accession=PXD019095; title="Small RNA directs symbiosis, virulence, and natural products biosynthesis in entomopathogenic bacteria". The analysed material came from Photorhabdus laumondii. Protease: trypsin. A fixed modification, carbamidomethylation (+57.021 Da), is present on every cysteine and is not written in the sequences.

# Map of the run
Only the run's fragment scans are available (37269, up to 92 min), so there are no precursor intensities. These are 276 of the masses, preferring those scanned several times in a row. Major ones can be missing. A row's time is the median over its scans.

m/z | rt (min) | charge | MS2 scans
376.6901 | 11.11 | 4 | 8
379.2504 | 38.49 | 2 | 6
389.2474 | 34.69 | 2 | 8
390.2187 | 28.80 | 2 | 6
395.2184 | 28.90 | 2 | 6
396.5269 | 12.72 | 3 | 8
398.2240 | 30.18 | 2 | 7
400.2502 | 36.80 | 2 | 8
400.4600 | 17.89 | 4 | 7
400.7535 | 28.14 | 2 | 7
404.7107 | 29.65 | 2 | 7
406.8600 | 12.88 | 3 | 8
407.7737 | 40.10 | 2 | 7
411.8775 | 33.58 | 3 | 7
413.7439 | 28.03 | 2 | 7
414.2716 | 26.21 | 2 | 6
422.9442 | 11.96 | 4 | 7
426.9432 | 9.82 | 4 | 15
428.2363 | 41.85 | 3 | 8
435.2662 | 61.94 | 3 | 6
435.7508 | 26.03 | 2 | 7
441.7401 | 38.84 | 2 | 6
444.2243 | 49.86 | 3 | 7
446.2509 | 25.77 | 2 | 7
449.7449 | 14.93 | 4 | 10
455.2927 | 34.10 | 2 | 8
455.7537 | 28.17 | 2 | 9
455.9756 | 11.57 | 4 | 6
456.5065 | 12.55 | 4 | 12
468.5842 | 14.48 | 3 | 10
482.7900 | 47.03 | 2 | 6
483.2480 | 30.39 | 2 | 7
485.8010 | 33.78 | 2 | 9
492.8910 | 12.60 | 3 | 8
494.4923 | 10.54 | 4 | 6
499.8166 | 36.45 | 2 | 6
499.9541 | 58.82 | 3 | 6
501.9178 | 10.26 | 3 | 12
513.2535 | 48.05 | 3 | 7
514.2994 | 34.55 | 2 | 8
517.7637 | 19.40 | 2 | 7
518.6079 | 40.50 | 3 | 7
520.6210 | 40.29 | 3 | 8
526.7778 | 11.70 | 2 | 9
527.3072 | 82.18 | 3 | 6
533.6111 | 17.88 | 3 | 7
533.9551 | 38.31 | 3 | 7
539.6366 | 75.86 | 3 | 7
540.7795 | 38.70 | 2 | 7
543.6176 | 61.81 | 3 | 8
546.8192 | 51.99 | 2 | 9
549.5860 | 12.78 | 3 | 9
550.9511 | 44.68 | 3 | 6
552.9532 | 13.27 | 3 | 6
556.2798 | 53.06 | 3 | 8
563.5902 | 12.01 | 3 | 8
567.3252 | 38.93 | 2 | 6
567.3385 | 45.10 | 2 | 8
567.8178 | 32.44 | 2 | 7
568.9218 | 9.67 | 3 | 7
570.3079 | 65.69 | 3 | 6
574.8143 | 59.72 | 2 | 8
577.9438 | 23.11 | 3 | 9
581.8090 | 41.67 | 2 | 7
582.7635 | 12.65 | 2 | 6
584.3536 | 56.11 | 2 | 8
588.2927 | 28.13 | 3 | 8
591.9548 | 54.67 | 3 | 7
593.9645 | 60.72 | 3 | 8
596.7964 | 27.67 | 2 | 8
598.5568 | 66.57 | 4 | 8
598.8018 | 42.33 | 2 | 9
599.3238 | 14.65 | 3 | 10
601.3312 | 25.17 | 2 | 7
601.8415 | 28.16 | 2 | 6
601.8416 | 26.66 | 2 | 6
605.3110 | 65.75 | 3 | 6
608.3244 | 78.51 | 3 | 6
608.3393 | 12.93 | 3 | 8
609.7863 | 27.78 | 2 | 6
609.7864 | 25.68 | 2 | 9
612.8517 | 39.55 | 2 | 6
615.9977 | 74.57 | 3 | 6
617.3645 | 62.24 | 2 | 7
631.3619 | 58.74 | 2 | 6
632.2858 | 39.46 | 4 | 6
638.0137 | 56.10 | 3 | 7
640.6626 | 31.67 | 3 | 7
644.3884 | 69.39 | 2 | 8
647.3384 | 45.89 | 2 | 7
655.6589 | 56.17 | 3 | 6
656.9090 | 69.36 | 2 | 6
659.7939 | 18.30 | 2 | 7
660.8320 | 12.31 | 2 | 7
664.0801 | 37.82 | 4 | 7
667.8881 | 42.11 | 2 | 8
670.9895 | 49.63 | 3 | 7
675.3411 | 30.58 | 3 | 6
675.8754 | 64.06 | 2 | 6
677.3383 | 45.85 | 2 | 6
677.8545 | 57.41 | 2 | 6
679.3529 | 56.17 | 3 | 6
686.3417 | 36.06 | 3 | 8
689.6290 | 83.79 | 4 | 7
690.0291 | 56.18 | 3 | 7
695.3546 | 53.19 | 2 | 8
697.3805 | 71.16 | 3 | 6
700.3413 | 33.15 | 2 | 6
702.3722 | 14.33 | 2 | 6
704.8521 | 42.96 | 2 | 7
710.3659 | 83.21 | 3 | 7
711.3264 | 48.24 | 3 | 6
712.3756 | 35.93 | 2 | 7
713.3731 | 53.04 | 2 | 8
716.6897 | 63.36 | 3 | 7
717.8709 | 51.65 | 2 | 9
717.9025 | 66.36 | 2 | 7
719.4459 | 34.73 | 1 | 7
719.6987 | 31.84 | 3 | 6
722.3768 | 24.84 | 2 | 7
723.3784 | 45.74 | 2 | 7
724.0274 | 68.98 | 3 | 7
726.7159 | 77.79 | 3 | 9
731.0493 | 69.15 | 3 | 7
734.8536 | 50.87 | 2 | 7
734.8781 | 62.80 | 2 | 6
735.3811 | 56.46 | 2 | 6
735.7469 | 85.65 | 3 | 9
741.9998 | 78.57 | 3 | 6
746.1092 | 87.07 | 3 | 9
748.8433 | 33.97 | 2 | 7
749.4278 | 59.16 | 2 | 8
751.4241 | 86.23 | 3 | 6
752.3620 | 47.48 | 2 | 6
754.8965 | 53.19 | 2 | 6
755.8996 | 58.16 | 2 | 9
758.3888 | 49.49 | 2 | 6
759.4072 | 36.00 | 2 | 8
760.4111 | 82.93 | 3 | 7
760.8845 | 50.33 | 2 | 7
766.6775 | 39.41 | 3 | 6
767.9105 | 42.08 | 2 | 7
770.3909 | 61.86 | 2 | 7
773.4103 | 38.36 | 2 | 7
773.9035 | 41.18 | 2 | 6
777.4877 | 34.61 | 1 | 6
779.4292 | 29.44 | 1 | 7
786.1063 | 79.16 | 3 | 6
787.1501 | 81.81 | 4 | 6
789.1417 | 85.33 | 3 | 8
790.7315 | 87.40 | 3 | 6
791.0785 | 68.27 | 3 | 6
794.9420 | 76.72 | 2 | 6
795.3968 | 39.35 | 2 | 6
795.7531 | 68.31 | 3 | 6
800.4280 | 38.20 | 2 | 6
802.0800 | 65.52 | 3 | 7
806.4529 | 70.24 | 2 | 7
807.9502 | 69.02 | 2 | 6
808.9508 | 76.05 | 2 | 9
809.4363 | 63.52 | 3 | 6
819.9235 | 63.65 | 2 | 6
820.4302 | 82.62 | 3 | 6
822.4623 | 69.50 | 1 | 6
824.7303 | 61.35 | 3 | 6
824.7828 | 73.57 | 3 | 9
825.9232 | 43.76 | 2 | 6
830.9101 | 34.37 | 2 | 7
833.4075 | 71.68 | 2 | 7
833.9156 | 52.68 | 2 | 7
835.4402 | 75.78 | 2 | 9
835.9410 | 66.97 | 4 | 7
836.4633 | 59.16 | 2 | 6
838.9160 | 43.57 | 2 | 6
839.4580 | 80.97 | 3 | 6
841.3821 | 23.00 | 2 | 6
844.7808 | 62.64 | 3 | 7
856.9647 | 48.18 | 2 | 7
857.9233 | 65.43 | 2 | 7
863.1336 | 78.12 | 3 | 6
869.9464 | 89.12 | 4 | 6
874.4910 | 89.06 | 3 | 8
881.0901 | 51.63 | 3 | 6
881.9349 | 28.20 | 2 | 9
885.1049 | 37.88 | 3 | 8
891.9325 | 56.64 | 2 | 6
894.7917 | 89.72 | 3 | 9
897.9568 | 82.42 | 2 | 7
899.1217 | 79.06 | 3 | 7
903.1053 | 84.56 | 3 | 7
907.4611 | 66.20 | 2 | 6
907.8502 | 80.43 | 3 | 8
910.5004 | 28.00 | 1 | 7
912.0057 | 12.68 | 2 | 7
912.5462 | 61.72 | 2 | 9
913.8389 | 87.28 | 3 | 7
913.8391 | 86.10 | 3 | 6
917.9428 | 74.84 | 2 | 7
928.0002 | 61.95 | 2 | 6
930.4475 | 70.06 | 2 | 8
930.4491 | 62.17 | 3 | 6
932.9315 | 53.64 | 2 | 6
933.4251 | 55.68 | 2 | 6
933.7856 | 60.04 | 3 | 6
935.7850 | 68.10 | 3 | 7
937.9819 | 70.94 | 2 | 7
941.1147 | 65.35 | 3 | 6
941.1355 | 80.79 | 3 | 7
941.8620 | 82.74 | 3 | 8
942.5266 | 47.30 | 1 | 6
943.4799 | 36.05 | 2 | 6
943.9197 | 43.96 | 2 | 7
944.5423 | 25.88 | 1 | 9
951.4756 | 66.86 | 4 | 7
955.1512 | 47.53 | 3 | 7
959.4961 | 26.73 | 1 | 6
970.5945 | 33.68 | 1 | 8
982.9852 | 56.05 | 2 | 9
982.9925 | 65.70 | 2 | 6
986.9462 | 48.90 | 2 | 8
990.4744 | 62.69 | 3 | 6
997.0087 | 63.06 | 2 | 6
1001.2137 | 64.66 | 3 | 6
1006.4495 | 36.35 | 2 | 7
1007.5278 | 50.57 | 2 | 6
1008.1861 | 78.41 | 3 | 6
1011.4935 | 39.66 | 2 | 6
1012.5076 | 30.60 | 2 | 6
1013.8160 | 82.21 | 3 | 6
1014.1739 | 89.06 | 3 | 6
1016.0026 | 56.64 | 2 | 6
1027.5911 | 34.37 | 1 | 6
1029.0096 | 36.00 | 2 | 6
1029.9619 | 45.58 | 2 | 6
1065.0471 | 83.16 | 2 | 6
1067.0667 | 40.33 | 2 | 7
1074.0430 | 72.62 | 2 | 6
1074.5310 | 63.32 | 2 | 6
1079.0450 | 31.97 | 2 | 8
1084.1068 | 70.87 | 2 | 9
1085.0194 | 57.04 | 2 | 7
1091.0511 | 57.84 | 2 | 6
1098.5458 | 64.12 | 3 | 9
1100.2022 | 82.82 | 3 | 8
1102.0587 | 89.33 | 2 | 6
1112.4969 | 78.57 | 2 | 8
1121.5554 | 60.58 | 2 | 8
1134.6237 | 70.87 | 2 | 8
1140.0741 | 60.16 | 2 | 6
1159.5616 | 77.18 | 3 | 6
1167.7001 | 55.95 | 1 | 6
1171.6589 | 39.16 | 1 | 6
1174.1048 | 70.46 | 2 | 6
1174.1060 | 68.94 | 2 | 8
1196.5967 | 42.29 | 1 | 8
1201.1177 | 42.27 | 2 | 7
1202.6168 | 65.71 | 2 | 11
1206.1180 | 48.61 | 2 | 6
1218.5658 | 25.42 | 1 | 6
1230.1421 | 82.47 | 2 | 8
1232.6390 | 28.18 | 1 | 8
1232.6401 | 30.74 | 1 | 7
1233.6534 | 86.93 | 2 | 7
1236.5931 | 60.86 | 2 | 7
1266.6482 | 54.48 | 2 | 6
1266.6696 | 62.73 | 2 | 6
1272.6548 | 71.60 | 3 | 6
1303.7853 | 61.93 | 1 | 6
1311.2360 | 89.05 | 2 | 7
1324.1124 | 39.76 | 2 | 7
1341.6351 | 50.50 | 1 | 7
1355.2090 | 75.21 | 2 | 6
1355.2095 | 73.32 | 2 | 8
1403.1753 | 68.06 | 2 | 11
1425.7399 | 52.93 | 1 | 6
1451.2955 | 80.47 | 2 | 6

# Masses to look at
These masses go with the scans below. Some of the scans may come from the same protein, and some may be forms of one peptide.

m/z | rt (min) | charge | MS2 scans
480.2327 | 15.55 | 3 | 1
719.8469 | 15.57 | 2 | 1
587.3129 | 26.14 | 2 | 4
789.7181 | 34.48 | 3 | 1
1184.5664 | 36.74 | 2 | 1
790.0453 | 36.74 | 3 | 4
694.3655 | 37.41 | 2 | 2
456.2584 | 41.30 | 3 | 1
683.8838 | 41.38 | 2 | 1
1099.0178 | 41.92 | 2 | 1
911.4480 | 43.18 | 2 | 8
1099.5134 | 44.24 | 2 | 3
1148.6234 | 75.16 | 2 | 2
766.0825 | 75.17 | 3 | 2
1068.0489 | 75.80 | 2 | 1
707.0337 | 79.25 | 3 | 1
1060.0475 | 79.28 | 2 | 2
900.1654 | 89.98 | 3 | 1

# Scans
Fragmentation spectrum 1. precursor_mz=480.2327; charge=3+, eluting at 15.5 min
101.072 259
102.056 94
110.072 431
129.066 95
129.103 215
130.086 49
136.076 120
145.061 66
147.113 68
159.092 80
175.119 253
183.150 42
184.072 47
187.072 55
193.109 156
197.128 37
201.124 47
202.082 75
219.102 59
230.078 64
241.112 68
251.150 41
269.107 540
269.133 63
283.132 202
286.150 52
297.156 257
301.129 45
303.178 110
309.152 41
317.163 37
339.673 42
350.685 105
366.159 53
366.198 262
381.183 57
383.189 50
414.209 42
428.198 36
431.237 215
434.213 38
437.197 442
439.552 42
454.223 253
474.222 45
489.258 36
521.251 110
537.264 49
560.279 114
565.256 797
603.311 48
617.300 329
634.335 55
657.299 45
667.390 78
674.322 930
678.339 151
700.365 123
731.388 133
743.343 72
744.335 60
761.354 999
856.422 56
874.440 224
Proposed peptides:
#1 HMPAQLSGGEQQR (confident)
From: Uncharacterized ABC transporter ATP-binding protein YbbA (GPY51_11330, A0A6L9JJH3)
Peaks accounted for: {"y7": 761.354, "y6": 674.322, "b5": 565.256, "b2": 269.107, "b4": 437.197, "immonium H": 110.072, "y5": 617.300, "immonium Q": 101.072, "internal PAQ": 297.156, "y1": 175.119, "y8": 874.440, "y3": 431.237, "b5²⁺": 283.132, "b6": 678.339, "y4": 560.279, "y2": 303.178, "immonium E": 102.056, "internal SGG": 202.082, "y7-H2O": 743.343, "a2": 241.112, "internal SG": 145.061, "y7-H2O+i": 744.335, "b4²⁺": 219.102, "y7²⁺": 381.183, "y8-H2O": 856.422, "internal GE": 187.072, "b3": 366.159, "y2-NH3": 286.150, "b7²⁺": 383.189, "a5": 537.264, "internal LS": 201.124, "internal SGG-H2O": 184.072, "y6-NH3": 657.299, "b6²⁺": 339.673, "y3-NH3": 414.209, "y5²⁺": 309.152, "internal MPAQ": 428.198}

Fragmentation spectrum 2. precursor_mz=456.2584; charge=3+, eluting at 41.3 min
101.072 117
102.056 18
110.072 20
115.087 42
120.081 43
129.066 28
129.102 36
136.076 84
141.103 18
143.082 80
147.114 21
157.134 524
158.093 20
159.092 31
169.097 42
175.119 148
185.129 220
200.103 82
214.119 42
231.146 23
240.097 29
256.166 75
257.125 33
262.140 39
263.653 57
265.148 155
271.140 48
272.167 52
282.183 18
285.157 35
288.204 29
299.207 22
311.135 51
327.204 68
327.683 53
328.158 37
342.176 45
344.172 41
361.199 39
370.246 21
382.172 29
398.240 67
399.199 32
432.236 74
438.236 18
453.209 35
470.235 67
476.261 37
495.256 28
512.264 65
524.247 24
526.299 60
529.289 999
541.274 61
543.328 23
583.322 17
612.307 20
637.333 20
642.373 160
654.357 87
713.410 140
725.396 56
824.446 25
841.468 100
Proposed peptides:
#1 AIAAAQQALPAWR (confident)
From: Succinate-semialdehyde dehydrogenase (GPY51_03460, A0A6L9JMJ0)
Peaks accounted for: {"y4": 529.289, "a2": 157.134, "b2": 185.129, "y5": 642.373, "y4²⁺": 265.148, "y1": 175.119, "y6": 713.410, "immonium Q": 101.072, "y7": 841.468, "b7": 654.357, "internal AQ": 200.103, "internal AA": 143.082, "b3": 256.166, "y3": 432.236, "b4": 327.204, "b5": 398.240, "y4-NH3": 512.264, "b6": 526.299, "b8": 725.396, "internal AAQ": 271.140, "internal AAAQ": 342.176, "internal AAA": 214.119, "internal AA-CO": 115.087, "internal PA": 169.097, "y2-NH3": 344.172, "y2": 361.199, "internal AQQ": 328.158, "internal QQ": 257.125, "internal AAQQ": 399.199, "immonium W": 159.092, "y7-NH3": 824.446, "a4": 299.207, "a5": 370.246, "b7-NH3": 637.333, "y1-NH3": 158.093, "internal PA-CO": 141.103, "internal ALP": 282.183}

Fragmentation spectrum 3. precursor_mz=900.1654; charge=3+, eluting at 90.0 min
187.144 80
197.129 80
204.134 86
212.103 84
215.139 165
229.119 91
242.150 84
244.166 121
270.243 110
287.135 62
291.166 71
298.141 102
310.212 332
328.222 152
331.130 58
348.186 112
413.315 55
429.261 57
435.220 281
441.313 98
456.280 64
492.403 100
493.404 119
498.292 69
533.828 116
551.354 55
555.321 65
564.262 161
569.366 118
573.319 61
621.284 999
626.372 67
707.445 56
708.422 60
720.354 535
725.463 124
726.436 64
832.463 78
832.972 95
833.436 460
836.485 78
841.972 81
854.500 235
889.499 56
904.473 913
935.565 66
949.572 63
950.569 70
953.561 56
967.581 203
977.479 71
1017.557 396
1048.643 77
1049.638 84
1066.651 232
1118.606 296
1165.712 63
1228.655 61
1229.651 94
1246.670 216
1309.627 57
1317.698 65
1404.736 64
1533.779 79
Proposed peptides:
#1 ITILQGVELVVESAQTIALVGESGSGK (confident)
From: Uncharacterized ABC transporter ATP-binding protein YbbA (GPY51_11330, A0A6L9JJH3)
Peaks accounted for: {"y7": 621.284, "y10": 904.473, "y8": 720.354, "y9": 833.436, "y11": 1017.557, "b3-H2O": 310.212, "y12": 1118.606, "y5": 435.220, "b8": 854.500, "b10": 1066.651, "y13": 1246.670, "b9": 967.581, "b2": 215.139, "y6": 564.262, "b3": 328.222, "b7": 725.463, "b5": 569.366, "y4": 348.186, "internal VE": 229.119, "y2": 204.134, "internal LQ": 242.150, "b10-H2O+i": 1049.638, "a2": 187.144, "b2-H2O": 197.129, "y16": 1533.779, "b8-H2O": 836.485, "b10-H2O": 1048.643, "y3": 291.166, "b9-H2O+i": 950.569, "y14": 1317.698, "y15": 1404.736, "internal TILQ": 456.280, "b9-H2O": 949.572, "b11": 1165.712, "internal SAQ": 287.135, "y13-H2O": 1228.655, "b7-NH3": 708.422, "internal GESG": 331.130, "b7-H2O": 707.445, "b5-H2O": 551.354}

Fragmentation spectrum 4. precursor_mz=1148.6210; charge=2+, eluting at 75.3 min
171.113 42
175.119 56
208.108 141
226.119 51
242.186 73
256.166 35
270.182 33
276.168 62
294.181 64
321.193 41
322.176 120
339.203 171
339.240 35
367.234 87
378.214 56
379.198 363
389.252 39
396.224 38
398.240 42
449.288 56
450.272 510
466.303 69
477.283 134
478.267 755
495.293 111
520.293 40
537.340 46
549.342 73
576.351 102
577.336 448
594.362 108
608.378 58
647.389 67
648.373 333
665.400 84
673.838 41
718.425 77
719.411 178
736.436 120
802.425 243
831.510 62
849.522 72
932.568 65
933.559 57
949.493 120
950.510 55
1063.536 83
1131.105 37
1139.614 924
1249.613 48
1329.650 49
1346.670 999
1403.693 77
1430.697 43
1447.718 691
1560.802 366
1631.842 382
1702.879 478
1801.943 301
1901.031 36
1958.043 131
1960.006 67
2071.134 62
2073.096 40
Proposed peptides:
#1 QPIGVVAAITPWNFPNAMITR (confident)
From: Succinate-semialdehyde dehydrogenase (GPY51_03460, A0A6L9JMJ0)
Peaks accounted for: {"y11": 1346.670, "prec-H2O²⁺": 1139.614, "b5-NH3": 478.267, "y12": 1447.718, "y15": 1702.879, "b6-NH3": 577.336, "y14": 1631.842, "y13": 1560.802, "b4-NH3": 379.198, "b7-NH3": 648.373, "y16": 1801.943, "y7": 802.425, "b8-NH3": 719.411, "b3": 339.203, "b2-H2O": 208.108, "b5-H2O": 477.283, "y18": 1958.043, "b8": 736.436, "y8": 949.493, "b3-NH3": 322.176, "b5": 495.293, "b6": 594.362, "b6-H2O": 576.351, "internal PIGV": 367.234, "b7": 665.400, "y9": 1063.536, "b8-H2O": 718.425, "b9": 849.522, "internal PIGVV": 466.303, "b7-H2O": 647.389, "b9-H2O": 831.510, "y19": 2071.134, "y2": 276.168, "y1": 175.119, "b4-H2O": 378.214, "y8+i": 950.510, "b2": 226.119, "y11-NH3": 1329.650, "y10": 1249.613, "internal PIGVVA": 537.340, "y12-NH3": 1430.697, "internal IG": 171.113, "b3-H2O": 321.193, "y11²⁺": 673.838, "y4": 520.293, "y3": 389.252, "b4": 396.224, "internal GVV": 256.166, "internal IGV": 270.182}

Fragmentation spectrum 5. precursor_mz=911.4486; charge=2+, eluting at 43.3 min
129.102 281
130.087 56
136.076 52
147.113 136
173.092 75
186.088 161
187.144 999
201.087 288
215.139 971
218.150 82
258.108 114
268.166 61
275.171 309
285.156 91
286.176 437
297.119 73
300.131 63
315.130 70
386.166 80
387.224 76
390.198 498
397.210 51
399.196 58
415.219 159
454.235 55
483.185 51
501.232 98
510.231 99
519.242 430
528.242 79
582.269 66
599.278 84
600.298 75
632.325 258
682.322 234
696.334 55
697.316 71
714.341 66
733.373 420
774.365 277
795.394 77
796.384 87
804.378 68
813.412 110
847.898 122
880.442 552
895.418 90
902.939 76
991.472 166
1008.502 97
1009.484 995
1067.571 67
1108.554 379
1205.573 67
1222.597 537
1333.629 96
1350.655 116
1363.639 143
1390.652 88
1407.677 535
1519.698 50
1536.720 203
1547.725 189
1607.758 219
Proposed peptides: none found

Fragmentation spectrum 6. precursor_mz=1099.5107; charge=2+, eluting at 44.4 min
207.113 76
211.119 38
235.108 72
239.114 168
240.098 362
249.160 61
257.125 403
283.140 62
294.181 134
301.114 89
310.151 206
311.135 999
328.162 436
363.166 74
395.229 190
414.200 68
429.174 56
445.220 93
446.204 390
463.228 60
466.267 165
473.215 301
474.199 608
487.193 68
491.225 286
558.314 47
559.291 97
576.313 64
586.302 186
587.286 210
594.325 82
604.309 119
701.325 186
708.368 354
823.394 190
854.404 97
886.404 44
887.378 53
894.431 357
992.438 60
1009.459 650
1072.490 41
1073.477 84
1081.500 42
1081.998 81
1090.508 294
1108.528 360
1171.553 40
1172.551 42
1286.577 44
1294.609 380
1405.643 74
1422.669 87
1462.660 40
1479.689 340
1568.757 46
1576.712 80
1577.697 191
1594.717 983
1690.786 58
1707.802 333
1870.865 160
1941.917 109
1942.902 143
Proposed peptides:
#1 QQAYIN(deam)GQWVDADNQATFK (confident)
From: Succinate-semialdehyde dehydrogenase (GPY51_03460, A0A6L9JMJ0)
Peaks accounted for: {"b3-NH3": 311.135, "y14": 1594.717, "y9": 1009.459, "b4-NH3": 474.199, "b3": 328.162, "b2": 257.125, "y11": 1294.609, "b2-NH3": 240.098, "y10": 1108.528, "y8": 894.431, "y6": 708.368, "y13": 1479.689, "y15": 1707.802, "b4-H2O": 473.215, "b4": 491.225, "b5-NH3": 587.286, "b3-H2O": 310.151, "y14-NH3": 1577.697, "y3": 395.229, "y7": 823.394, "b6-H2O": 701.325, "b5-H2O": 586.302, "b2-H2O": 239.114, "y4": 466.267, "y16": 1870.865, "y2": 294.181, "b5": 604.309, "y15²⁺": 854.404, "internal N(deam)GQ": 301.114, "y12": 1422.669, "b9-NH3": 1073.477, "y5": 594.325, "y14-H2O": 1576.712, "internal AY-CO": 207.113, "y12-NH3": 1405.643, "internal QAY": 363.166, "internal AY": 235.108, "internal IN(deam)GQ": 414.200, "internal N(deam)GQW": 487.193, "y5-H2O": 576.313, "y9-NH3": 992.438, "a4": 463.228, "y15-NH3": 1690.786, "internal ADNQ": 429.174, "b8-H2O": 886.404, "b11-H2O": 1286.577, "b10-H2O+i": 1172.551, "b9-H2O": 1072.490, "y13-NH3": 1462.660, "b10-H2O": 1171.553}

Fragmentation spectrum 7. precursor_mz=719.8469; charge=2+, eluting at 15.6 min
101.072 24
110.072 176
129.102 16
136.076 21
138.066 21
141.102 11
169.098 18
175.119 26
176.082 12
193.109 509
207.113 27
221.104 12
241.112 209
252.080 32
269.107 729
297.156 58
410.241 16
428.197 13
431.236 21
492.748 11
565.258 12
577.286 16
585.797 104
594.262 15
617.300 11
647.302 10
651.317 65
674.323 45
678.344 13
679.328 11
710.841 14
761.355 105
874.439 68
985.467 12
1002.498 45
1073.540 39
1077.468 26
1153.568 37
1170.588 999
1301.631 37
Same neutral mass as scan 1, at another charge and at about the same time. Shared peaks include scan 1's b5, b6, y1, y3, y5, y6, y7 and y8.
Proposed peptides:
#1 HMPAQLSGGEQQR (confident)
From: Uncharacterized ABC transporter ATP-binding protein YbbA (GPY51_11330, A0A6L9JJH3)
Peaks accounted for: {"y11": 1170.588, "b2": 269.107, "a2": 241.112, "immonium H": 110.072, "y7": 761.355, "y11²⁺": 585.797, "y8": 874.439, "y12²⁺": 651.317, "internal PAQ": 297.156, "y6": 674.323, "y9": 1002.498, "y10": 1073.540, "y12": 1301.631, "y11-NH3": 1153.568, "y1": 175.119, "immonium Q": 101.072, "y3": 431.236, "internal PA": 169.098, "internal PAQL": 410.241, "y11-NH3²⁺": 577.286, "prec-H2O²⁺": 710.841, "b6": 678.344, "internal MPAQ": 428.197, "y9-NH3": 985.467, "b5": 565.258, "y5": 617.300, "y9-H2O²⁺": 492.748, "internal PA-CO": 141.102}

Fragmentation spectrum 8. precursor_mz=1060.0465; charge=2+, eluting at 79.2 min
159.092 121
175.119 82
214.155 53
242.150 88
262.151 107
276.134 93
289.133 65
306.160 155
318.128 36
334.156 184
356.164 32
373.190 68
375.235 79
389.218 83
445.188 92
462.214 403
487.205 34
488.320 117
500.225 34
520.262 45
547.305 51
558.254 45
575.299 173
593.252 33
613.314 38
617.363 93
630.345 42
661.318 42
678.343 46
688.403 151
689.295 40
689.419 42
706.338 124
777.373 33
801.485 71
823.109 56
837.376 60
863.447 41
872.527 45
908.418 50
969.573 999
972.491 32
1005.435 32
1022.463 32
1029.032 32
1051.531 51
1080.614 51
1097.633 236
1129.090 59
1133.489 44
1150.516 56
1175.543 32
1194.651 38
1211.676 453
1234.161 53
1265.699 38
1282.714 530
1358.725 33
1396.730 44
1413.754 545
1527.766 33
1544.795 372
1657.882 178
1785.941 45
Proposed peptides:
#1 WFQLMMANQPALAELLSR (confident)
From: Succinate-semialdehyde dehydrogenase (GPY51_03460, A0A6L9JMJ0)
Peaks accounted for: {"y9": 969.573, "y13": 1413.754, "y12": 1282.714, "y11": 1211.676, "b3": 462.214, "y14": 1544.795, "y10": 1097.633, "b2": 334.156, "y15": 1657.882, "b4": 575.299, "a2": 306.160, "y6": 688.403, "b5": 706.338, "immonium W": 159.092, "y4": 488.320, "y2": 262.151, "y5": 617.363, "internal FQ": 276.134, "b3-NH3": 445.188, "internal QL": 242.150, "internal FQL": 389.218, "y1": 175.119, "y3": 375.235, "y7": 801.485, "internal QLM": 373.190, "b6": 837.376, "b9": 1150.516, "internal QL-CO": 214.155, "a4": 547.305, "y10-NH3": 1080.614, "prec-NH3²⁺": 1051.531, "b7": 908.418, "a5": 678.343, "y16": 1785.941, "y8": 872.527, "internal FQLM": 520.262, "b9-NH3": 1133.489, "y13-NH3": 1396.730, "y11-NH3": 1194.651, "y14-NH3": 1527.766, "b8-NH3": 1005.435, "b8": 1022.463}

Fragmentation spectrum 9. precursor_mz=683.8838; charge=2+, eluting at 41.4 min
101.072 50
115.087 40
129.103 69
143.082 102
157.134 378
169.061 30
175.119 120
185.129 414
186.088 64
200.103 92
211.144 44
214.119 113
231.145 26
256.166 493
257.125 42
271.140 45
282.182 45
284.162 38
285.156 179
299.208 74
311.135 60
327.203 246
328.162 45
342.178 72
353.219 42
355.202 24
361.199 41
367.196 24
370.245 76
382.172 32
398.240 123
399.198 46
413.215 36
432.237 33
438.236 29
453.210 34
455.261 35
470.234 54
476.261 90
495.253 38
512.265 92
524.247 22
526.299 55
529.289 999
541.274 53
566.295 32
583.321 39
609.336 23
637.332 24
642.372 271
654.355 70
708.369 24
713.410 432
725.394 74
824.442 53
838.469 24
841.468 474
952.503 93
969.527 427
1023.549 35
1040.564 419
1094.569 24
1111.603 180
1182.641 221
Same neutral mass as scan 2, in a different charge state and at about the same time. Recurring here: scan 2's b8, y1, y2, y3, y4, y5, y6 and y7.
Proposed peptides:
#1 AIAAAQQALPAWR (confident)
From: Succinate-semialdehyde dehydrogenase (GPY51_03460, A0A6L9JMJ0)
Peaks accounted for: {"y4": 529.289, "b3": 256.166, "y7": 841.468, "y6": 713.410, "y8": 969.527, "y9": 1040.564, "b2": 185.129, "a2": 157.134, "y5": 642.372, "b4": 327.203, "y11": 1182.641, "y10": 1111.603, "b5": 398.240, "y1": 175.119, "internal AAA": 214.119, "internal AA": 143.082, "y8-NH3": 952.503, "internal AQ": 200.103, "y4-NH3": 512.265, "a5": 370.245, "b8": 725.394, "a4": 299.208, "internal AAAQ": 342.178, "b7": 654.355, "b6": 526.299, "y7-NH3": 824.442, "immonium Q": 101.072, "internal AAQQ": 399.198, "internal ALP": 282.182, "internal AQQ": 328.162, "internal AAQ": 271.140, "internal LP": 211.144, "internal ALPA": 353.219, "internal QQ": 257.125, "y2": 361.199, "internal AA-CO": 115.087, "y3": 432.237, "y10-NH3": 1094.569, "b7-NH3": 637.332, "b8-NH3": 708.369}

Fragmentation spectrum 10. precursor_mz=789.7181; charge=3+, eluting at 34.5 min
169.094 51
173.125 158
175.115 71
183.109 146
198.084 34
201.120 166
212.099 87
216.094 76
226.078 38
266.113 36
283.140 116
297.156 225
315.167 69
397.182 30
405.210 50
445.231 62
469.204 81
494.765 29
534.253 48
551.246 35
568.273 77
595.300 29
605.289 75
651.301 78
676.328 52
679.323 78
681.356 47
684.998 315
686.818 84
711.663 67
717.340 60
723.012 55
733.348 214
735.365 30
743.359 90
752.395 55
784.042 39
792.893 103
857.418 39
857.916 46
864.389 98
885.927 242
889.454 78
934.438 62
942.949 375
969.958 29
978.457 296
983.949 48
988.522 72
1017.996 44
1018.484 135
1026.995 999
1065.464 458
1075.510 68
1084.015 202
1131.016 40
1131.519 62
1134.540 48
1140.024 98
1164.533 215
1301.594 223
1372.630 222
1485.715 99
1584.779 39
Proposed peptides:
#1 VTNPANGEVIAHVSNMGAAETER (confident)
From: Succinate-semialdehyde dehydrogenase (GPY51_03460, A0A6L9JMJ0)
Peaks accounted for: {"y20²⁺": 1026.995, "y10": 1065.464, "y18²⁺": 942.949, "y20³⁺": 684.998, "y17²⁺": 885.927, "b3-H2O": 297.156, "y12": 1301.594, "y13": 1372.630, "y11": 1164.533, "y7": 733.348, "y21²⁺": 1084.015, "y20-NH3²⁺": 1018.484, "internal NPA": 283.140, "y15²⁺": 792.893, "y14": 1485.715, "y8": 864.389, "y14²⁺": 743.359, "internal NP": 212.099, "y13²⁺": 686.818, "internal PANGE": 469.204, "y12²⁺": 651.301, "internal PANGEV": 568.273, "internal TN": 216.094, "y5": 605.289, "b3": 315.167, "y21-NH3²⁺": 1075.510, "y18-NH3²⁺": 934.438, "y21³⁺": 723.012, "y6": 676.328, "internal PA": 169.094, "y3": 405.210, "y22²⁺": 1134.540, "y4": 534.253, "y16²⁺+i": 857.916, "y20-H2O²⁺": 1017.996, "y16²⁺": 857.418, "prec-NH3³⁺": 784.042, "y15": 1584.779, "internal TN-H2O": 198.084, "internal NPAN": 397.182, "y19-NH3²⁺": 969.958}

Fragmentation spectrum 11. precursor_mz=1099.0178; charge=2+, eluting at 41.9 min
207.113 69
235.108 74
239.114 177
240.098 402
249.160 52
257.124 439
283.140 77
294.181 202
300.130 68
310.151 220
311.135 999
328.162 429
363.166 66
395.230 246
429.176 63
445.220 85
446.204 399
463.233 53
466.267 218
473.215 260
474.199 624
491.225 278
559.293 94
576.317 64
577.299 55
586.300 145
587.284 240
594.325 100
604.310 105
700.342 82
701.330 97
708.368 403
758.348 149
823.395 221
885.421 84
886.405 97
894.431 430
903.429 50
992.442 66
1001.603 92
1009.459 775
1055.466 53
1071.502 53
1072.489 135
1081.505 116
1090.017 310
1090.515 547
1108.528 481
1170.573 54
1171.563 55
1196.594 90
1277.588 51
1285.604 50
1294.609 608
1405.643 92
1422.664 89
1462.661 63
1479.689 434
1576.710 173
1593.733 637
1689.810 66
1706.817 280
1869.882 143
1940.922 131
Against scan 6, this peptide measures about 0.99 Da lighter. The peaks in common include that scan's y6, y7, y8, y9, y10, y11, y12 and y13. Shifted by that mass: that scan's y14 to 1593.733, y15 to 1706.817, y16 to 1869.882.
Proposed peptides:
#1 QQAYINGQWVDADNQATFK (confident)
From: Succinate-semialdehyde dehydrogenase (GPY51_03460, A0A6L9JMJ0)
Peaks accounted for: {"b3-NH3": 311.135, "y9": 1009.459, "y14": 1593.733, "b4-NH3": 474.199, "y11": 1294.609, "prec-NH3²⁺": 1090.515, "y10": 1108.528, "b2": 257.124, "y13": 1479.689, "y8": 894.431, "b3": 328.162, "y6": 708.368, "b2-NH3": 240.098, "prec-H2O²⁺": 1090.017, "y15": 1706.817, "b4": 491.225, "b4-H2O": 473.215, "y3": 395.230, "b5-NH3": 587.284, "y7": 823.395, "b3-H2O": 310.151, "y4": 466.267, "y2": 294.181, "b2-H2O": 239.114, "y14-NH3": 1576.710, "b7-NH3": 758.348, "b5-H2O": 586.300, "y16": 1869.882, "b9-NH3": 1072.489, "y17": 1940.922, "b5": 604.310, "y5": 594.325, "b8-NH3": 886.405, "b6-NH3": 701.330, "y12-NH3": 1405.643, "y12": 1422.664, "b8-H2O": 885.421, "b6-H2O": 700.342, "internal AY": 235.108, "internal AY-CO": 207.113, "internal NGQ": 300.130, "y9-NH3": 992.442, "internal QAY": 363.166, "y5-H2O": 576.317, "y13-NH3": 1462.661, "internal ADNQ": 429.176, "b10-NH3": 1171.563, "y5-NH3": 577.299, "b10-H2O": 1170.573, "b9-H2O": 1071.502, "a4": 463.233, "y11-NH3": 1277.588, "b11-H2O": 1285.604, "b8": 903.429}

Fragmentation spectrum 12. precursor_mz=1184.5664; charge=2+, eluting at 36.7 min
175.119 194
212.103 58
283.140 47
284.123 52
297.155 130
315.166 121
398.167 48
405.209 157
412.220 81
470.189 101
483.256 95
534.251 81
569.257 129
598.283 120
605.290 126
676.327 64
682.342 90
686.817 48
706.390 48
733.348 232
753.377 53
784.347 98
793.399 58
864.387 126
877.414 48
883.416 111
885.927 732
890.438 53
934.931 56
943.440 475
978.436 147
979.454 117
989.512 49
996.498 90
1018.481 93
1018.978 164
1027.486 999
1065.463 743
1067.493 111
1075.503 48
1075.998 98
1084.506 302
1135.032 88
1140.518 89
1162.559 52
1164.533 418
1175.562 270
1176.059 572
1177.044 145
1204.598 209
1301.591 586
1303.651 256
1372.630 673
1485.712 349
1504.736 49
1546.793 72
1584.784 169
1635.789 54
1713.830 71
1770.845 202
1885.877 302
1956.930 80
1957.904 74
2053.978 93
Compared with scan 10, the neutral mass is about 0.99 Da heavier. Shared peaks include that scan's y10, y11, y12, y13, y13²⁺, y14, y15 and y17²⁺. Moved by the same mass, divided by the ion's charge: scan 10's y18²⁺ to 943.440, y20²⁺ to 1027.486, y21²⁺ to 1084.506, y22²⁺ to 1135.032.
Proposed peptides:
#1 VTNPAN(deam)GEVIAHVSNMGAAETER (confident)
From: Succinate-semialdehyde dehydrogenase (GPY51_03460, A0A6L9JMJ0)
Peaks accounted for: {"y20²⁺": 1027.486, "y10": 1065.463, "y17²⁺": 885.927, "y13": 1372.630, "y12": 1301.591, "prec-NH3²⁺": 1176.059, "y18²⁺": 943.440, "y11": 1164.533, "y14": 1485.712, "y18": 1885.877, "y21²⁺": 1084.506, "prec-H2O²⁺": 1175.562, "y7": 733.348, "b12": 1204.598, "y17": 1770.845, "y1": 175.119, "y15": 1584.784, "y20-NH3²⁺": 1018.978, "y3": 405.209, "y9": 978.436, "b3-H2O": 297.155, "internal PAN(deam)GEV": 569.257, "y8": 864.387, "y5": 605.290, "b3": 315.166, "b6": 598.283, "y9+i": 979.454, "b9": 883.416, "internal PAN(deam)GE": 470.189, "y21-NH3²⁺": 1075.998, "b8": 784.347, "b5": 483.256, "y20-H2O²⁺": 1018.481, "y20": 2053.978, "b10": 996.498, "y22²⁺": 1135.032, "b4": 412.220, "y4": 534.251, "y16": 1713.830, "y6": 676.327, "internal NP": 212.103, "y18-NH3²⁺": 934.931, "b16": 1635.789, "internal PAN(deam)": 284.123, "b15": 1504.736, "y21-H2O²⁺": 1075.503, "y17-NH3²⁺": 877.414, "y13²⁺": 686.817, "internal NPAN(deam)": 398.167, "internal NPA": 283.140}

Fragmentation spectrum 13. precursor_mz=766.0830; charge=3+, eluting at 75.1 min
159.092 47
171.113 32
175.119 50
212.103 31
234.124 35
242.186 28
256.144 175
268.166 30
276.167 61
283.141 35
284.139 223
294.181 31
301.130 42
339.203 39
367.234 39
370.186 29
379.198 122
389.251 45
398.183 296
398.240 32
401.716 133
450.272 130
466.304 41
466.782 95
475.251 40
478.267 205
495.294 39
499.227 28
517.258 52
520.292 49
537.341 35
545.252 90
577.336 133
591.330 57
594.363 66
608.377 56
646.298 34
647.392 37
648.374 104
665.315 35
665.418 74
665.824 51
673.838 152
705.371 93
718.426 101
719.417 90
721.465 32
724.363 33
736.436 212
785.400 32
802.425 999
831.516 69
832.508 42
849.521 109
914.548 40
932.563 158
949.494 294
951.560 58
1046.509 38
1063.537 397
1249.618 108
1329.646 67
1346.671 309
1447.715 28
The same neutral mass as scan 4, at another charge and at about the same time. Recurring here: that scan's y4, y7, y8, y9, y10, y11, y11²⁺ and y12.
Proposed peptides:
#1 QPIGVVAAITPWNFPNAMITR (confident)
From: Succinate-semialdehyde dehydrogenase (GPY51_03460, A0A6L9JMJ0)
Peaks accounted for: {"y7": 802.425, "y9": 1063.537, "y11": 1346.671, "internal PWN": 398.183, "y8": 949.494, "internal PW": 284.139, "b8": 736.436, "b5-NH3": 478.267, "internal PW-CO": 256.144, "b10-H2O": 932.563, "y11²⁺": 673.838, "y7²⁺": 401.716, "b6-NH3": 577.336, "b4-NH3": 379.198, "b9": 849.521, "y10": 1249.618, "b7-NH3": 648.374, "b8-H2O": 718.426, "y6": 705.371, "internal PWNF": 545.252, "b8-NH3": 719.417, "b9-H2O": 831.516, "y11-NH3": 1329.646, "b6": 594.363, "y2": 276.167, "y5": 591.330, "y1": 175.119, "y4": 520.292, "immonium W": 159.092, "y3": 389.251, "b9-H2O+i": 832.508, "internal WN": 301.130, "internal PIGVV": 466.304, "y8²⁺": 475.251, "b3": 339.203, "b5": 495.294, "internal PIGV": 367.234, "y9-NH3": 1046.509, "b7-H2O": 647.392, "internal PNA": 283.141, "internal PIGVVA": 537.341, "y12²⁺": 724.363, "y7-NH3": 785.400, "internal IG": 171.113, "internal PN": 212.103, "internal PIG": 268.166, "internal TPWN": 499.227, "y12": 1447.715}

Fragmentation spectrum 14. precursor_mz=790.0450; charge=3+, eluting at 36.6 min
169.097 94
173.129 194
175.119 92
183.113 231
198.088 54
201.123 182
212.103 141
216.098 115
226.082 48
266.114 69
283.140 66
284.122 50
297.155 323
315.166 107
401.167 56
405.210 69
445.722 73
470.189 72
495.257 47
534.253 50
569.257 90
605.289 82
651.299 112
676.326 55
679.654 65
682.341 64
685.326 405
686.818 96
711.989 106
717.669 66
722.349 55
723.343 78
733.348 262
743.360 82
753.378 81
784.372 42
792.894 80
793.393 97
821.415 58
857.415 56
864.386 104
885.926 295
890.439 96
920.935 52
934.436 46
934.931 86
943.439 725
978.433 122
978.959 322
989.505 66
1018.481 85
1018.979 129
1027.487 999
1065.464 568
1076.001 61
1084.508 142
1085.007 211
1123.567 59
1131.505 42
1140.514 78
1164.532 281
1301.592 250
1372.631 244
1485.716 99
The same neutral mass as scan 12, in a different charge state and at about the same time. Shared peaks include that scan's y12, y13, y13²⁺, y14, y17²⁺, y18²⁺, y20²⁺ and y21²⁺.
Proposed peptides:
#1 VTNPAN(deam)GEVIAHVSNMGAAETER (confident)
From: Succinate-semialdehyde dehydrogenase (GPY51_03460, A0A6L9JMJ0)
Peaks accounted for: {"y20²⁺": 1027.487, "y18²⁺": 943.439, "y10": 1065.464, "y20³⁺": 685.326, "b3-H2O": 297.155, "y19²⁺": 978.959, "y17²⁺": 885.926, "y11": 1164.532, "y7": 733.348, "y12": 1301.592, "y13": 1372.631, "b2-H2O": 183.113, "y21²⁺+i": 1085.007, "a2": 173.129, "b2": 201.123, "y21²⁺": 1084.508, "internal NP": 212.103, "y20-NH3²⁺": 1018.979, "y9": 978.433, "internal TN": 216.098, "y12²⁺": 651.299, "b3": 315.166, "y8": 864.386, "y14": 1485.716, "y15²⁺+i": 793.393, "y13²⁺": 686.818, "internal PA": 169.097, "y1": 175.119, "internal PAN(deam)GEV": 569.257, "y18-NH3²⁺": 934.931, "y20-H2O²⁺": 1018.481, "y5": 605.289, "y14²⁺": 743.360, "y15²⁺": 792.894, "y21³⁺": 723.343, "internal PAN(deam)GE": 470.189, "y3": 405.210, "internal NPA": 283.140, "y21-NH3²⁺": 1076.001, "y16²⁺": 857.415, "internal N(deam)GEV": 401.167, "y6": 676.326, "internal TN-H2O": 198.088, "y4": 534.253, "internal PAN(deam)": 284.122, "y18-H2O²⁺": 934.436}

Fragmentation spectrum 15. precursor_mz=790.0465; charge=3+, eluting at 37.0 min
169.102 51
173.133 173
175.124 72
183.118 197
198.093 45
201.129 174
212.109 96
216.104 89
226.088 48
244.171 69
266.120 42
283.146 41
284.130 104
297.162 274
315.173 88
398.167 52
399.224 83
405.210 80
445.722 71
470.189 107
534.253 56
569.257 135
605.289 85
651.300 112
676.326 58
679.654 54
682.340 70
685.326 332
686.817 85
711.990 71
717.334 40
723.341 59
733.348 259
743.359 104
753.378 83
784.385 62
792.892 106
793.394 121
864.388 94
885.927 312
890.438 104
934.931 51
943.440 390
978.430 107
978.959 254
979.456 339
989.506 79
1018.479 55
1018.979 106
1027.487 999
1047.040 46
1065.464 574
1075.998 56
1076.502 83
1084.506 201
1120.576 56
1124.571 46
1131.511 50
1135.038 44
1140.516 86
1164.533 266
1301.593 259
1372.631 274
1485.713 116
Same neutral mass as scan 12, in a different charge state and at about the same time. Shared peaks include scan 12's y13, y13²⁺, y14, y17²⁺, y18²⁺, y20²⁺, y21²⁺ and y22²⁺.
Proposed peptides:
#1 VTNPAN(deam)GEVIAHVSNMGAAETER (confident)
From: Succinate-semialdehyde dehydrogenase (GPY51_03460, A0A6L9JMJ0)
Peaks accounted for: {"y20²⁺": 1027.487, "y10": 1065.464, "y18²⁺": 943.440, "y19²⁺+i": 979.456, "y20³⁺": 685.326, "y17²⁺": 885.927, "y13": 1372.631, "y11": 1164.533, "y7": 733.348, "y12": 1301.593, "y19²⁺": 978.959, "y21²⁺": 1084.506, "internal PAN(deam)GEV": 569.257, "y15²⁺+i": 793.394, "y14": 1485.713, "y12²⁺": 651.300, "y9": 978.430, "internal PAN(deam)GE": 470.189, "y15²⁺": 792.892, "y20-NH3²⁺": 1018.979, "y14²⁺": 743.359, "y8": 864.388, "y5": 605.289, "y13²⁺": 686.817, "internal GEVI": 399.224, "y21-NH3²⁺+i": 1076.502, "y3": 405.210, "y21³⁺": 723.341, "y6": 676.326, "y21-NH3²⁺": 1075.998, "y4": 534.253, "y20-H2O²⁺": 1018.479, "internal NPAN(deam)": 398.167, "y18-NH3²⁺": 934.931, "y22²⁺": 1135.038}

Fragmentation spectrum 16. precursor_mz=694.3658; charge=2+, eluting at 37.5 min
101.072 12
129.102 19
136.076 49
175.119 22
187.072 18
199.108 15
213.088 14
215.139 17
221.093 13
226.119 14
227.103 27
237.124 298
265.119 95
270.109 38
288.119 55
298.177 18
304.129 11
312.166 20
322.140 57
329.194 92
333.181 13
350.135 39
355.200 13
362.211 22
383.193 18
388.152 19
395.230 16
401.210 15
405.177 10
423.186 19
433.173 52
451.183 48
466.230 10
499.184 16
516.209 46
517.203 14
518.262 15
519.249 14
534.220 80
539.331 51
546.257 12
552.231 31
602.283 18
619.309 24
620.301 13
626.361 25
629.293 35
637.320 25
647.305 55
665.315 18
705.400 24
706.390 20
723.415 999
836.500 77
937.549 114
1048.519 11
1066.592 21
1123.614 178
Proposed peptides:
#1 TYGETIPSPLPGR (confident)
From: Succinate-semialdehyde dehydrogenase (GPY51_03460, A0A6L9JMJ0)
Peaks accounted for: {"y7": 723.415, "a2": 237.124, "y11": 1123.614, "y9": 937.549, "b2": 265.119, "y3": 329.194, "b5-H2O": 534.220, "y8": 836.500, "b3": 322.140, "b6-H2O": 647.305, "internal GET": 288.119, "b4-H2O": 433.173, "y5": 539.331, "immonium Y": 136.076, "b4": 451.183, "internal YGE": 350.135, "internal GET-H2O": 270.109, "b5": 552.231, "a6": 637.320, "y6": 626.361, "y7-H2O": 705.400, "y7²⁺": 362.211, "y1": 175.119, "y10": 1066.592, "y7-NH3": 706.390, "y3-NH3": 312.166, "a4": 423.186, "b6": 665.315, "internal GE": 187.072, "internal IPS": 298.177, "internal TI": 215.139, "internal IPSP": 395.230, "internal GETI": 401.210, "internal YG": 221.093, "b3-H2O": 304.129}

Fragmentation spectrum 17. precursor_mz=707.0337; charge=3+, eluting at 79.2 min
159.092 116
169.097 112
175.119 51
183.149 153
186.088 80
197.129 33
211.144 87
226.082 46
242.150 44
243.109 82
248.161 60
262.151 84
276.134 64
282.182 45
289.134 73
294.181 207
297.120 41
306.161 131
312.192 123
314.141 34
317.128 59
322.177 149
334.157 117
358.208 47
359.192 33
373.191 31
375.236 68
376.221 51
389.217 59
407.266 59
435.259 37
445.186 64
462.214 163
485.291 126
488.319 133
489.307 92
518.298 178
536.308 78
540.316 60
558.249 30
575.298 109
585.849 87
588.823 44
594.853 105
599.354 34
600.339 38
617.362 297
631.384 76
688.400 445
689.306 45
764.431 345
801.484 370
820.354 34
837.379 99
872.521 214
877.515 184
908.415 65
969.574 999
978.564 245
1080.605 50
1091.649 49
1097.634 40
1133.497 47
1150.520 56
The same neutral mass as scan 8, in a different charge state and at about the same time. Shared peaks include that scan's y3, y4, y5, y6, y7, y8, y9 and y10.
Proposed peptides:
#1 WFQLMMANQPALAELLSR (confident)
From: Succinate-semialdehyde dehydrogenase (GPY51_03460, A0A6L9JMJ0)
Peaks accounted for: {"y9": 969.574, "y6": 688.400, "y7": 801.484, "y5": 617.362, "y8": 872.521, "b3": 462.214, "y4": 488.319, "a2": 306.161, "y9²⁺": 485.291, "b2": 334.157, "immonium W": 159.092, "internal PA": 169.097, "b4": 575.298, "b6": 837.379, "y2": 262.151, "internal NQ": 243.109, "internal AN": 186.088, "y3": 375.236, "b7": 908.415, "b3-NH3": 445.186, "internal FQ": 276.134, "y10-H2O²⁺": 540.316, "internal MAN": 317.128, "internal FQL": 389.217, "b9": 1150.520, "y1": 175.119, "y10-NH3": 1080.605, "y3-NH3": 358.208, "b9-NH3": 1133.497, "b5-NH3": 689.306, "internal PAL": 282.182, "internal QL": 242.150, "y10": 1097.634, "y5-NH3": 600.339, "b6-NH3": 820.354, "y5-H2O": 599.354, "internal ANQ": 314.141, "internal QLM": 373.191}

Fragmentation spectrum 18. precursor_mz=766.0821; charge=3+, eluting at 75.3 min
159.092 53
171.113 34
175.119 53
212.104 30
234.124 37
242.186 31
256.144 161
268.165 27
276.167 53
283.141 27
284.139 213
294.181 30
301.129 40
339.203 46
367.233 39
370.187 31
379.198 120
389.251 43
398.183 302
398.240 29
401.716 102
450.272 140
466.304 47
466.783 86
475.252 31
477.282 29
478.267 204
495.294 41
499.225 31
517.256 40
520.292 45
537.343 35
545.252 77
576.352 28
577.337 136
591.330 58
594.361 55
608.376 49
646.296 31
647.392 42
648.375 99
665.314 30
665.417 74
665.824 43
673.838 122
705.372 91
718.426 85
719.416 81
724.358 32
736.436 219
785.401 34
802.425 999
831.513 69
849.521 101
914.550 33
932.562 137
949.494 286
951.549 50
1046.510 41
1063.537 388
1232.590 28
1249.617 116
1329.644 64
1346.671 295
The same precursor as scan 13 and at about the same time. Recurring here: scan 13's y7²⁺, y8, y8²⁺, y9, y10, y11, y11²⁺ and y12²⁺.
Proposed peptides:
#1 QPIGVVAAITPWNFPNAMITR (confident)
From: Succinate-semialdehyde dehydrogenase (GPY51_03460, A0A6L9JMJ0)
Peaks accounted for: {"y7": 802.425, "y9": 1063.537, "internal PWN": 398.183, "y11": 1346.671, "y8": 949.494, "b8": 736.436, "internal PW": 284.139, "b5-NH3": 478.267, "internal PW-CO": 256.144, "b10-H2O": 932.562, "b6-NH3": 577.337, "y11²⁺": 673.838, "b4-NH3": 379.198, "y10": 1249.617, "y7²⁺": 401.716, "b9": 849.521, "b7-NH3": 648.375, "y6": 705.372, "b8-H2O": 718.426, "b8-NH3": 719.416, "internal PWNF": 545.252, "b9-H2O": 831.513, "y11-NH3": 1329.644, "y5": 591.330, "b6": 594.361, "immonium W": 159.092, "y1": 175.119, "y2": 276.167, "internal PIGVV": 466.304, "b3": 339.203, "y4": 520.292, "y3": 389.251, "b7-H2O": 647.392, "y9-NH3": 1046.510, "b5": 495.294, "internal WN": 301.129, "internal PIGV": 367.233, "internal PIGVVA": 537.343, "internal IG": 171.113, "y7-NH3": 785.401, "y12²⁺": 724.358, "y8²⁺": 475.252, "internal TPWN": 499.225, "internal PN": 212.104, "b5-H2O": 477.282, "y10-NH3": 1232.590, "b6-H2O": 576.352, "internal PNA": 283.141, "internal PIG": 268.165}

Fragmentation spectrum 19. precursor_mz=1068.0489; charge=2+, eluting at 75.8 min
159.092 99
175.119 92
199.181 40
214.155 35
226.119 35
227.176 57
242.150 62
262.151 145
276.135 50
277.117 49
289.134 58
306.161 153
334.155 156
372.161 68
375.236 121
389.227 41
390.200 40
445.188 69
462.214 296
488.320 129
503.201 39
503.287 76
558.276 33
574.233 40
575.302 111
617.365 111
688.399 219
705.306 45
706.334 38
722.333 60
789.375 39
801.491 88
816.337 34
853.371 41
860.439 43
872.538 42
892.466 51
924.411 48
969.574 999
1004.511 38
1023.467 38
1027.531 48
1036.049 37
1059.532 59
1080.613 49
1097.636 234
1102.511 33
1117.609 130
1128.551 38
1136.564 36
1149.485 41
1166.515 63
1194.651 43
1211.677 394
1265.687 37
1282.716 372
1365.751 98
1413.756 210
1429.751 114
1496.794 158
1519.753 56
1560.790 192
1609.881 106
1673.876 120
Compared with scan 17, this peptide measures about 16.00 Da heavier. Shared peaks include that scan's y2, y3, y4, y5, y6, y7, y9 and y10. Moved by the same mass: that scan's b6 to 853.371, b7 to 924.411, b9 to 1166.515.
Proposed peptides:
#1 WFQLM(ox)MANQPALAELLSR (confident)
From: Succinate-semialdehyde dehydrogenase (GPY51_03460, A0A6L9JMJ0)
Peaks accounted for: {"y9": 969.574, "y11": 1211.677, "y12": 1282.716, "b3": 462.214, "y10": 1097.636, "y6": 688.399, "y13": 1413.756, "y14": 1560.790, "y14-CH4SO": 1496.794, "b2": 334.155, "a2": 306.161, "y2": 262.151, "y4": 488.320, "y3": 375.236, "y15": 1673.876, "b4": 575.302, "y5": 617.365, "y15-CH4SO": 1609.881, "immonium W": 159.092, "y1": 175.119, "y7": 801.491, "b3-NH3": 445.188, "b9": 1166.515, "internal QL": 242.150, "b5": 722.333, "prec-NH3²⁺": 1059.532, "internal LL": 227.176, "y16-H2O²⁺": 892.466, "internal FQ": 276.135, "y10-NH3": 1080.613, "b7": 924.411, "b5-NH3": 705.306, "y11-NH3": 1194.651, "b6": 853.371, "b9-NH3": 1149.485, "internal LL-CO": 199.181, "b6-CH4SO": 789.375, "prec-CH4SO²⁺": 1036.049, "y12-NH3": 1265.687, "internal QL-CO": 214.155, "internal QP": 226.119, "b4-NH3": 558.276, "b9-CH4SO": 1102.511}

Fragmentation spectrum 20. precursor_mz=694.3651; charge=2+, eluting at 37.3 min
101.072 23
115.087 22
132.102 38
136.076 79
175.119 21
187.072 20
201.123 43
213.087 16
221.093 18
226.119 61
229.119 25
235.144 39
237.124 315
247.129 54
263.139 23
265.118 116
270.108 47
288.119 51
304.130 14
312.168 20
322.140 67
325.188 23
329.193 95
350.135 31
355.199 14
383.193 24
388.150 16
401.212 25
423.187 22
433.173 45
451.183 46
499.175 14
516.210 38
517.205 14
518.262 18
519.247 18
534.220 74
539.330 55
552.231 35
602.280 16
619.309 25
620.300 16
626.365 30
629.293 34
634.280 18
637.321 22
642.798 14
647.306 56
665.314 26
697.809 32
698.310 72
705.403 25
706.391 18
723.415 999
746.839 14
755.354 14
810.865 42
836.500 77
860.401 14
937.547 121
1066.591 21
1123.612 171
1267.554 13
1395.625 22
The same precursor as scan 16 and at about the same time. Shared peaks include scan 16's y3, y5, y6, y7, y8, y9, y10 and y11.
Proposed peptides:
#1 TYGETIPSPLPGR (confident)
From: Succinate-semialdehyde dehydrogenase (GPY51_03460, A0A6L9JMJ0)
Peaks accounted for: {"y7": 723.415, "a2": 237.124, "y11": 1123.612, "y9": 937.547, "b2": 265.118, "y3": 329.193, "immonium Y": 136.076, "y8": 836.500, "b5-H2O": 534.220, "b3": 322.140, "b6-H2O": 647.306, "y5": 539.330, "internal GET": 288.119, "internal GET-H2O": 270.108, "b4": 451.183, "b4-H2O": 433.173, "b5": 552.231, "internal YGE": 350.135, "y6": 626.365, "b6": 665.314, "y7-H2O": 705.403, "a6": 637.321, "a4": 423.187, "y10": 1066.591, "y1": 175.119, "internal GE": 187.072, "y3-NH3": 312.168, "y7-NH3": 706.391, "internal YG": 221.093, "b3-H2O": 304.130}

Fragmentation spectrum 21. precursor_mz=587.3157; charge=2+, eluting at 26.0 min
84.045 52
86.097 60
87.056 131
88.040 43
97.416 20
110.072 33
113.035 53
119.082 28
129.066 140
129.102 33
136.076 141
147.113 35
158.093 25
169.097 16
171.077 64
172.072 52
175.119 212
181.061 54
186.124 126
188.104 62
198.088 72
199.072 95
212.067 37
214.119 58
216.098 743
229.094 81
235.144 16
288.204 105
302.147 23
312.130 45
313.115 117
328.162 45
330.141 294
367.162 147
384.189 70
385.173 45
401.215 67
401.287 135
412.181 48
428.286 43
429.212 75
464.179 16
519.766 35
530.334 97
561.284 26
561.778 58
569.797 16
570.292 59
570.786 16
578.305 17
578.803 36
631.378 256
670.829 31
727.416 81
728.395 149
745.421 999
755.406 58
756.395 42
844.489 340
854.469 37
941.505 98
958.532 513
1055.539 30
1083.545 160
Proposed peptides:
#1 TNNVNTELLR (confident)
From: Succinate-semialdehyde dehydrogenase (GPY51_03460, A0A6L9JMJ0)
Peaks accounted for: {"y6": 745.421, "b2": 216.098, "y8": 958.532, "y7": 844.489, "b3": 330.141, "y5": 631.378, "y1": 175.119, "y6-NH3": 728.395, "y3": 401.287, "immonium N": 87.056, "internal NV-CO": 186.124, "b3-NH3": 313.115, "y2": 288.204, "y8-NH3": 941.505, "y4": 530.334, "b2-NH3": 199.072, "y6-H2O": 727.416, "internal NN": 229.094, "b4": 429.212, "b2-H2O": 198.088, "a4": 401.215, "a2": 188.104, "immonium L/I": 86.097, "internal NV": 214.119, "immonium E-H2O": 84.045, "b4-NH3": 412.181, "b3-H2O": 312.130, "internal NNV": 328.162, "prec-NH3²⁺": 578.803, "y1-NH3": 158.093, "a3": 302.147, "prec-H2O²⁺": 578.305}

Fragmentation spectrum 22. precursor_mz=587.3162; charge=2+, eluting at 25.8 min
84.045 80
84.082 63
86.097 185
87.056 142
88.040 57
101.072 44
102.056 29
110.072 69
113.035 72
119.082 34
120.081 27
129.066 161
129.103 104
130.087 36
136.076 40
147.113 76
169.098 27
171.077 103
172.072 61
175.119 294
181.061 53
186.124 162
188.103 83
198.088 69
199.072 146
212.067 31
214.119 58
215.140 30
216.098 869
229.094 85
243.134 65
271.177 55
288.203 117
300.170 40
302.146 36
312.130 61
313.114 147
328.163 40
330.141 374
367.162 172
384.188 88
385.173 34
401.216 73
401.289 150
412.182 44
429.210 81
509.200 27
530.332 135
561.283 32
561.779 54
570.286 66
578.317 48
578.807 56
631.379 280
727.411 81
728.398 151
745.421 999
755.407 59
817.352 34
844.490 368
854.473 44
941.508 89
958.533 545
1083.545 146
The same precursor as scan 21 and at about the same time. Recurring here: scan 21's y1, y2, y3, y4, y5, y6, y7 and y8.
Proposed peptides:
#1 TNNVNTELLR (confident)
From: Succinate-semialdehyde dehydrogenase (GPY51_03460, A0A6L9JMJ0)
Peaks accounted for: {"y6": 745.421, "b2": 216.098, "y8": 958.533, "b3": 330.141, "y7": 844.490, "y1": 175.119, "y5": 631.379, "immonium L/I": 86.097, "internal NV-CO": 186.124, "y6-NH3": 728.398, "y3": 401.289, "b3-NH3": 313.114, "b2-NH3": 199.072, "immonium N": 87.056, "y4": 530.332, "y2": 288.203, "y8-NH3": 941.508, "internal NN": 229.094, "a2": 188.103, "b4": 429.210, "y6-H2O": 727.411, "immonium E-H2O": 84.045, "a4": 401.216, "b2-H2O": 198.088, "internal EL": 243.134, "b3-H2O": 312.130, "internal NV": 214.119, "prec-NH3²⁺": 578.807, "y2-NH3": 271.177, "b4-NH3": 412.182, "internal NNV": 328.163, "a3": 302.146, "internal EL-CO": 215.140, "immonium E": 102.056}

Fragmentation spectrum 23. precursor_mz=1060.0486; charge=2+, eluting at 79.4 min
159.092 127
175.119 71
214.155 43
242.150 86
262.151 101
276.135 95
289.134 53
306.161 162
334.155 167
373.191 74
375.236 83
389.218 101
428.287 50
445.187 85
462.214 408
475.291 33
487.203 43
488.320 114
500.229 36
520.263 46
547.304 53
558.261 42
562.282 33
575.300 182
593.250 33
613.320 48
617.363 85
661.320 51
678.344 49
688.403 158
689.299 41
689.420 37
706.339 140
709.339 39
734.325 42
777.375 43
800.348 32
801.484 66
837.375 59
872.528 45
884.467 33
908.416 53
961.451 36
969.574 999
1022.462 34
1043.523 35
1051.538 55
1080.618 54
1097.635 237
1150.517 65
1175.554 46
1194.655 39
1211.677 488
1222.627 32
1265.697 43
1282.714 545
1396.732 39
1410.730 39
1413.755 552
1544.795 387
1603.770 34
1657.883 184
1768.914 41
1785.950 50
The same neutral mass as scan 17, at another charge and at about the same time. Recurring here: scan 17's y3, y4, y5, y6, y7, y8, y9 and y10.
Proposed peptides:
#1 WFQLMMANQPALAELLSR (confident)
From: Succinate-semialdehyde dehydrogenase (GPY51_03460, A0A6L9JMJ0)
Peaks accounted for: {"y9": 969.574, "y13": 1413.755, "y12": 1282.714, "y11": 1211.677, "b3": 462.214, "y14": 1544.795, "y10": 1097.635, "y15": 1657.883, "b4": 575.300, "b2": 334.155, "a2": 306.161, "y6": 688.403, "b5": 706.339, "immonium W": 159.092, "y4": 488.320, "internal FQL": 389.218, "y2": 262.151, "internal FQ": 276.135, "internal QL": 242.150, "y5": 617.363, "b3-NH3": 445.187, "y3": 375.236, "internal QLM": 373.191, "y1": 175.119, "y7": 801.484, "b9": 1150.517, "b6": 837.375, "prec-NH3²⁺": 1051.538, "b7": 908.416, "a4": 547.304, "y16": 1785.950, "a5": 678.344, "internal FQLM": 520.263, "y8": 872.528, "internal QL-CO": 214.155, "y12-NH3": 1265.697, "y16-NH3": 1768.914, "y11-NH3": 1194.655, "y13-NH3": 1396.732, "b8": 1022.462, "y16-H2O²⁺": 884.467}

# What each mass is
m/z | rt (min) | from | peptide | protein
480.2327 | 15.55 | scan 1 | HMPAQLSGGEQQR | Uncharacterized ABC transporter ATP-binding protein YbbA (A0A6L9JJH3)
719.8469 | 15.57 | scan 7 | HMPAQLSGGEQQR | Uncharacterized ABC transporter ATP-binding protein YbbA (A0A6L9JJH3)
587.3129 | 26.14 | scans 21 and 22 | TNNVNTELLR | Succinate-semialdehyde dehydrogenase (A0A6L9JMJ0)
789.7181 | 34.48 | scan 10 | VTNPANGEVIAHVSNMGAAETER | Succinate-semialdehyde dehydrogenase (A0A6L9JMJ0)
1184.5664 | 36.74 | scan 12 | VTNPAN(deam)GEVIAHVSNMGAAETER | Succinate-semialdehyde dehydrogenase (A0A6L9JMJ0)
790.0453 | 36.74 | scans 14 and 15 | VTNPAN(deam)GEVIAHVSNMGAAETER | Succinate-semialdehyde dehydrogenase (A0A6L9JMJ0)
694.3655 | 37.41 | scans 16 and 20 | TYGETIPSPLPGR | Succinate-semialdehyde dehydrogenase (A0A6L9JMJ0)
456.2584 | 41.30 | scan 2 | AIAAAQQALPAWR | Succinate-semialdehyde dehydrogenase (A0A6L9JMJ0)
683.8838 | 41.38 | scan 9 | AIAAAQQALPAWR | Succinate-semialdehyde dehydrogenase (A0A6L9JMJ0)
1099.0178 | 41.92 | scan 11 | QQAYINGQWVDADNQATFK | Succinate-semialdehyde dehydrogenase (A0A6L9JMJ0)
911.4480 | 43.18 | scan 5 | unknown | -
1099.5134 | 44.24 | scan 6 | QQAYIN(deam)GQWVDADNQATFK | Succinate-semialdehyde dehydrogenase (A0A6L9JMJ0)
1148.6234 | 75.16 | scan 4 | QPIGVVAAITPWNFPNAMITR | Succinate-semialdehyde dehydrogenase (A0A6L9JMJ0)
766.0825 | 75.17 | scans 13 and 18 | QPIGVVAAITPWNFPNAMITR | Succinate-semialdehyde dehydrogenase (A0A6L9JMJ0)
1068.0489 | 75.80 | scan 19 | WFQLM(ox)MANQPALAELLSR | Succinate-semialdehyde dehydrogenase (A0A6L9JMJ0)
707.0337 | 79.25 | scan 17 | WFQLMMANQPALAELLSR | Succinate-semialdehyde dehydrogenase (A0A6L9JMJ0)
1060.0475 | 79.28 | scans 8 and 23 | WFQLMMANQPALAELLSR | Succinate-semialdehyde dehydrogenase (A0A6L9JMJ0)
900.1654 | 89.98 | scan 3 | ITILQGVELVVESAQTIALVGESGSGK | Uncharacterized ABC transporter ATP-binding protein YbbA (A0A6L9JJH3)

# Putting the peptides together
- Scans 1, 3 and 7: 2 peptides of Uncharacterized ABC transporter ATP-binding protein YbbA (GPY51_11330, A0A6L9JJH3). These scans cover residues 23-49 and 142-154 of its 228 residues.
- Scans 2, 4, 6, 8, 9, 10, 11, 12, 13, 14, 15, 16, 17, 18, 19, 20, 21, 22 and 23: 7 peptides of Succinate-semialdehyde dehydrogenase (GPY51_03460, A0A6L9JMJ0). These scans cover residues 2-66, 80-97, 127-139 and 146-166 of its 490 residues.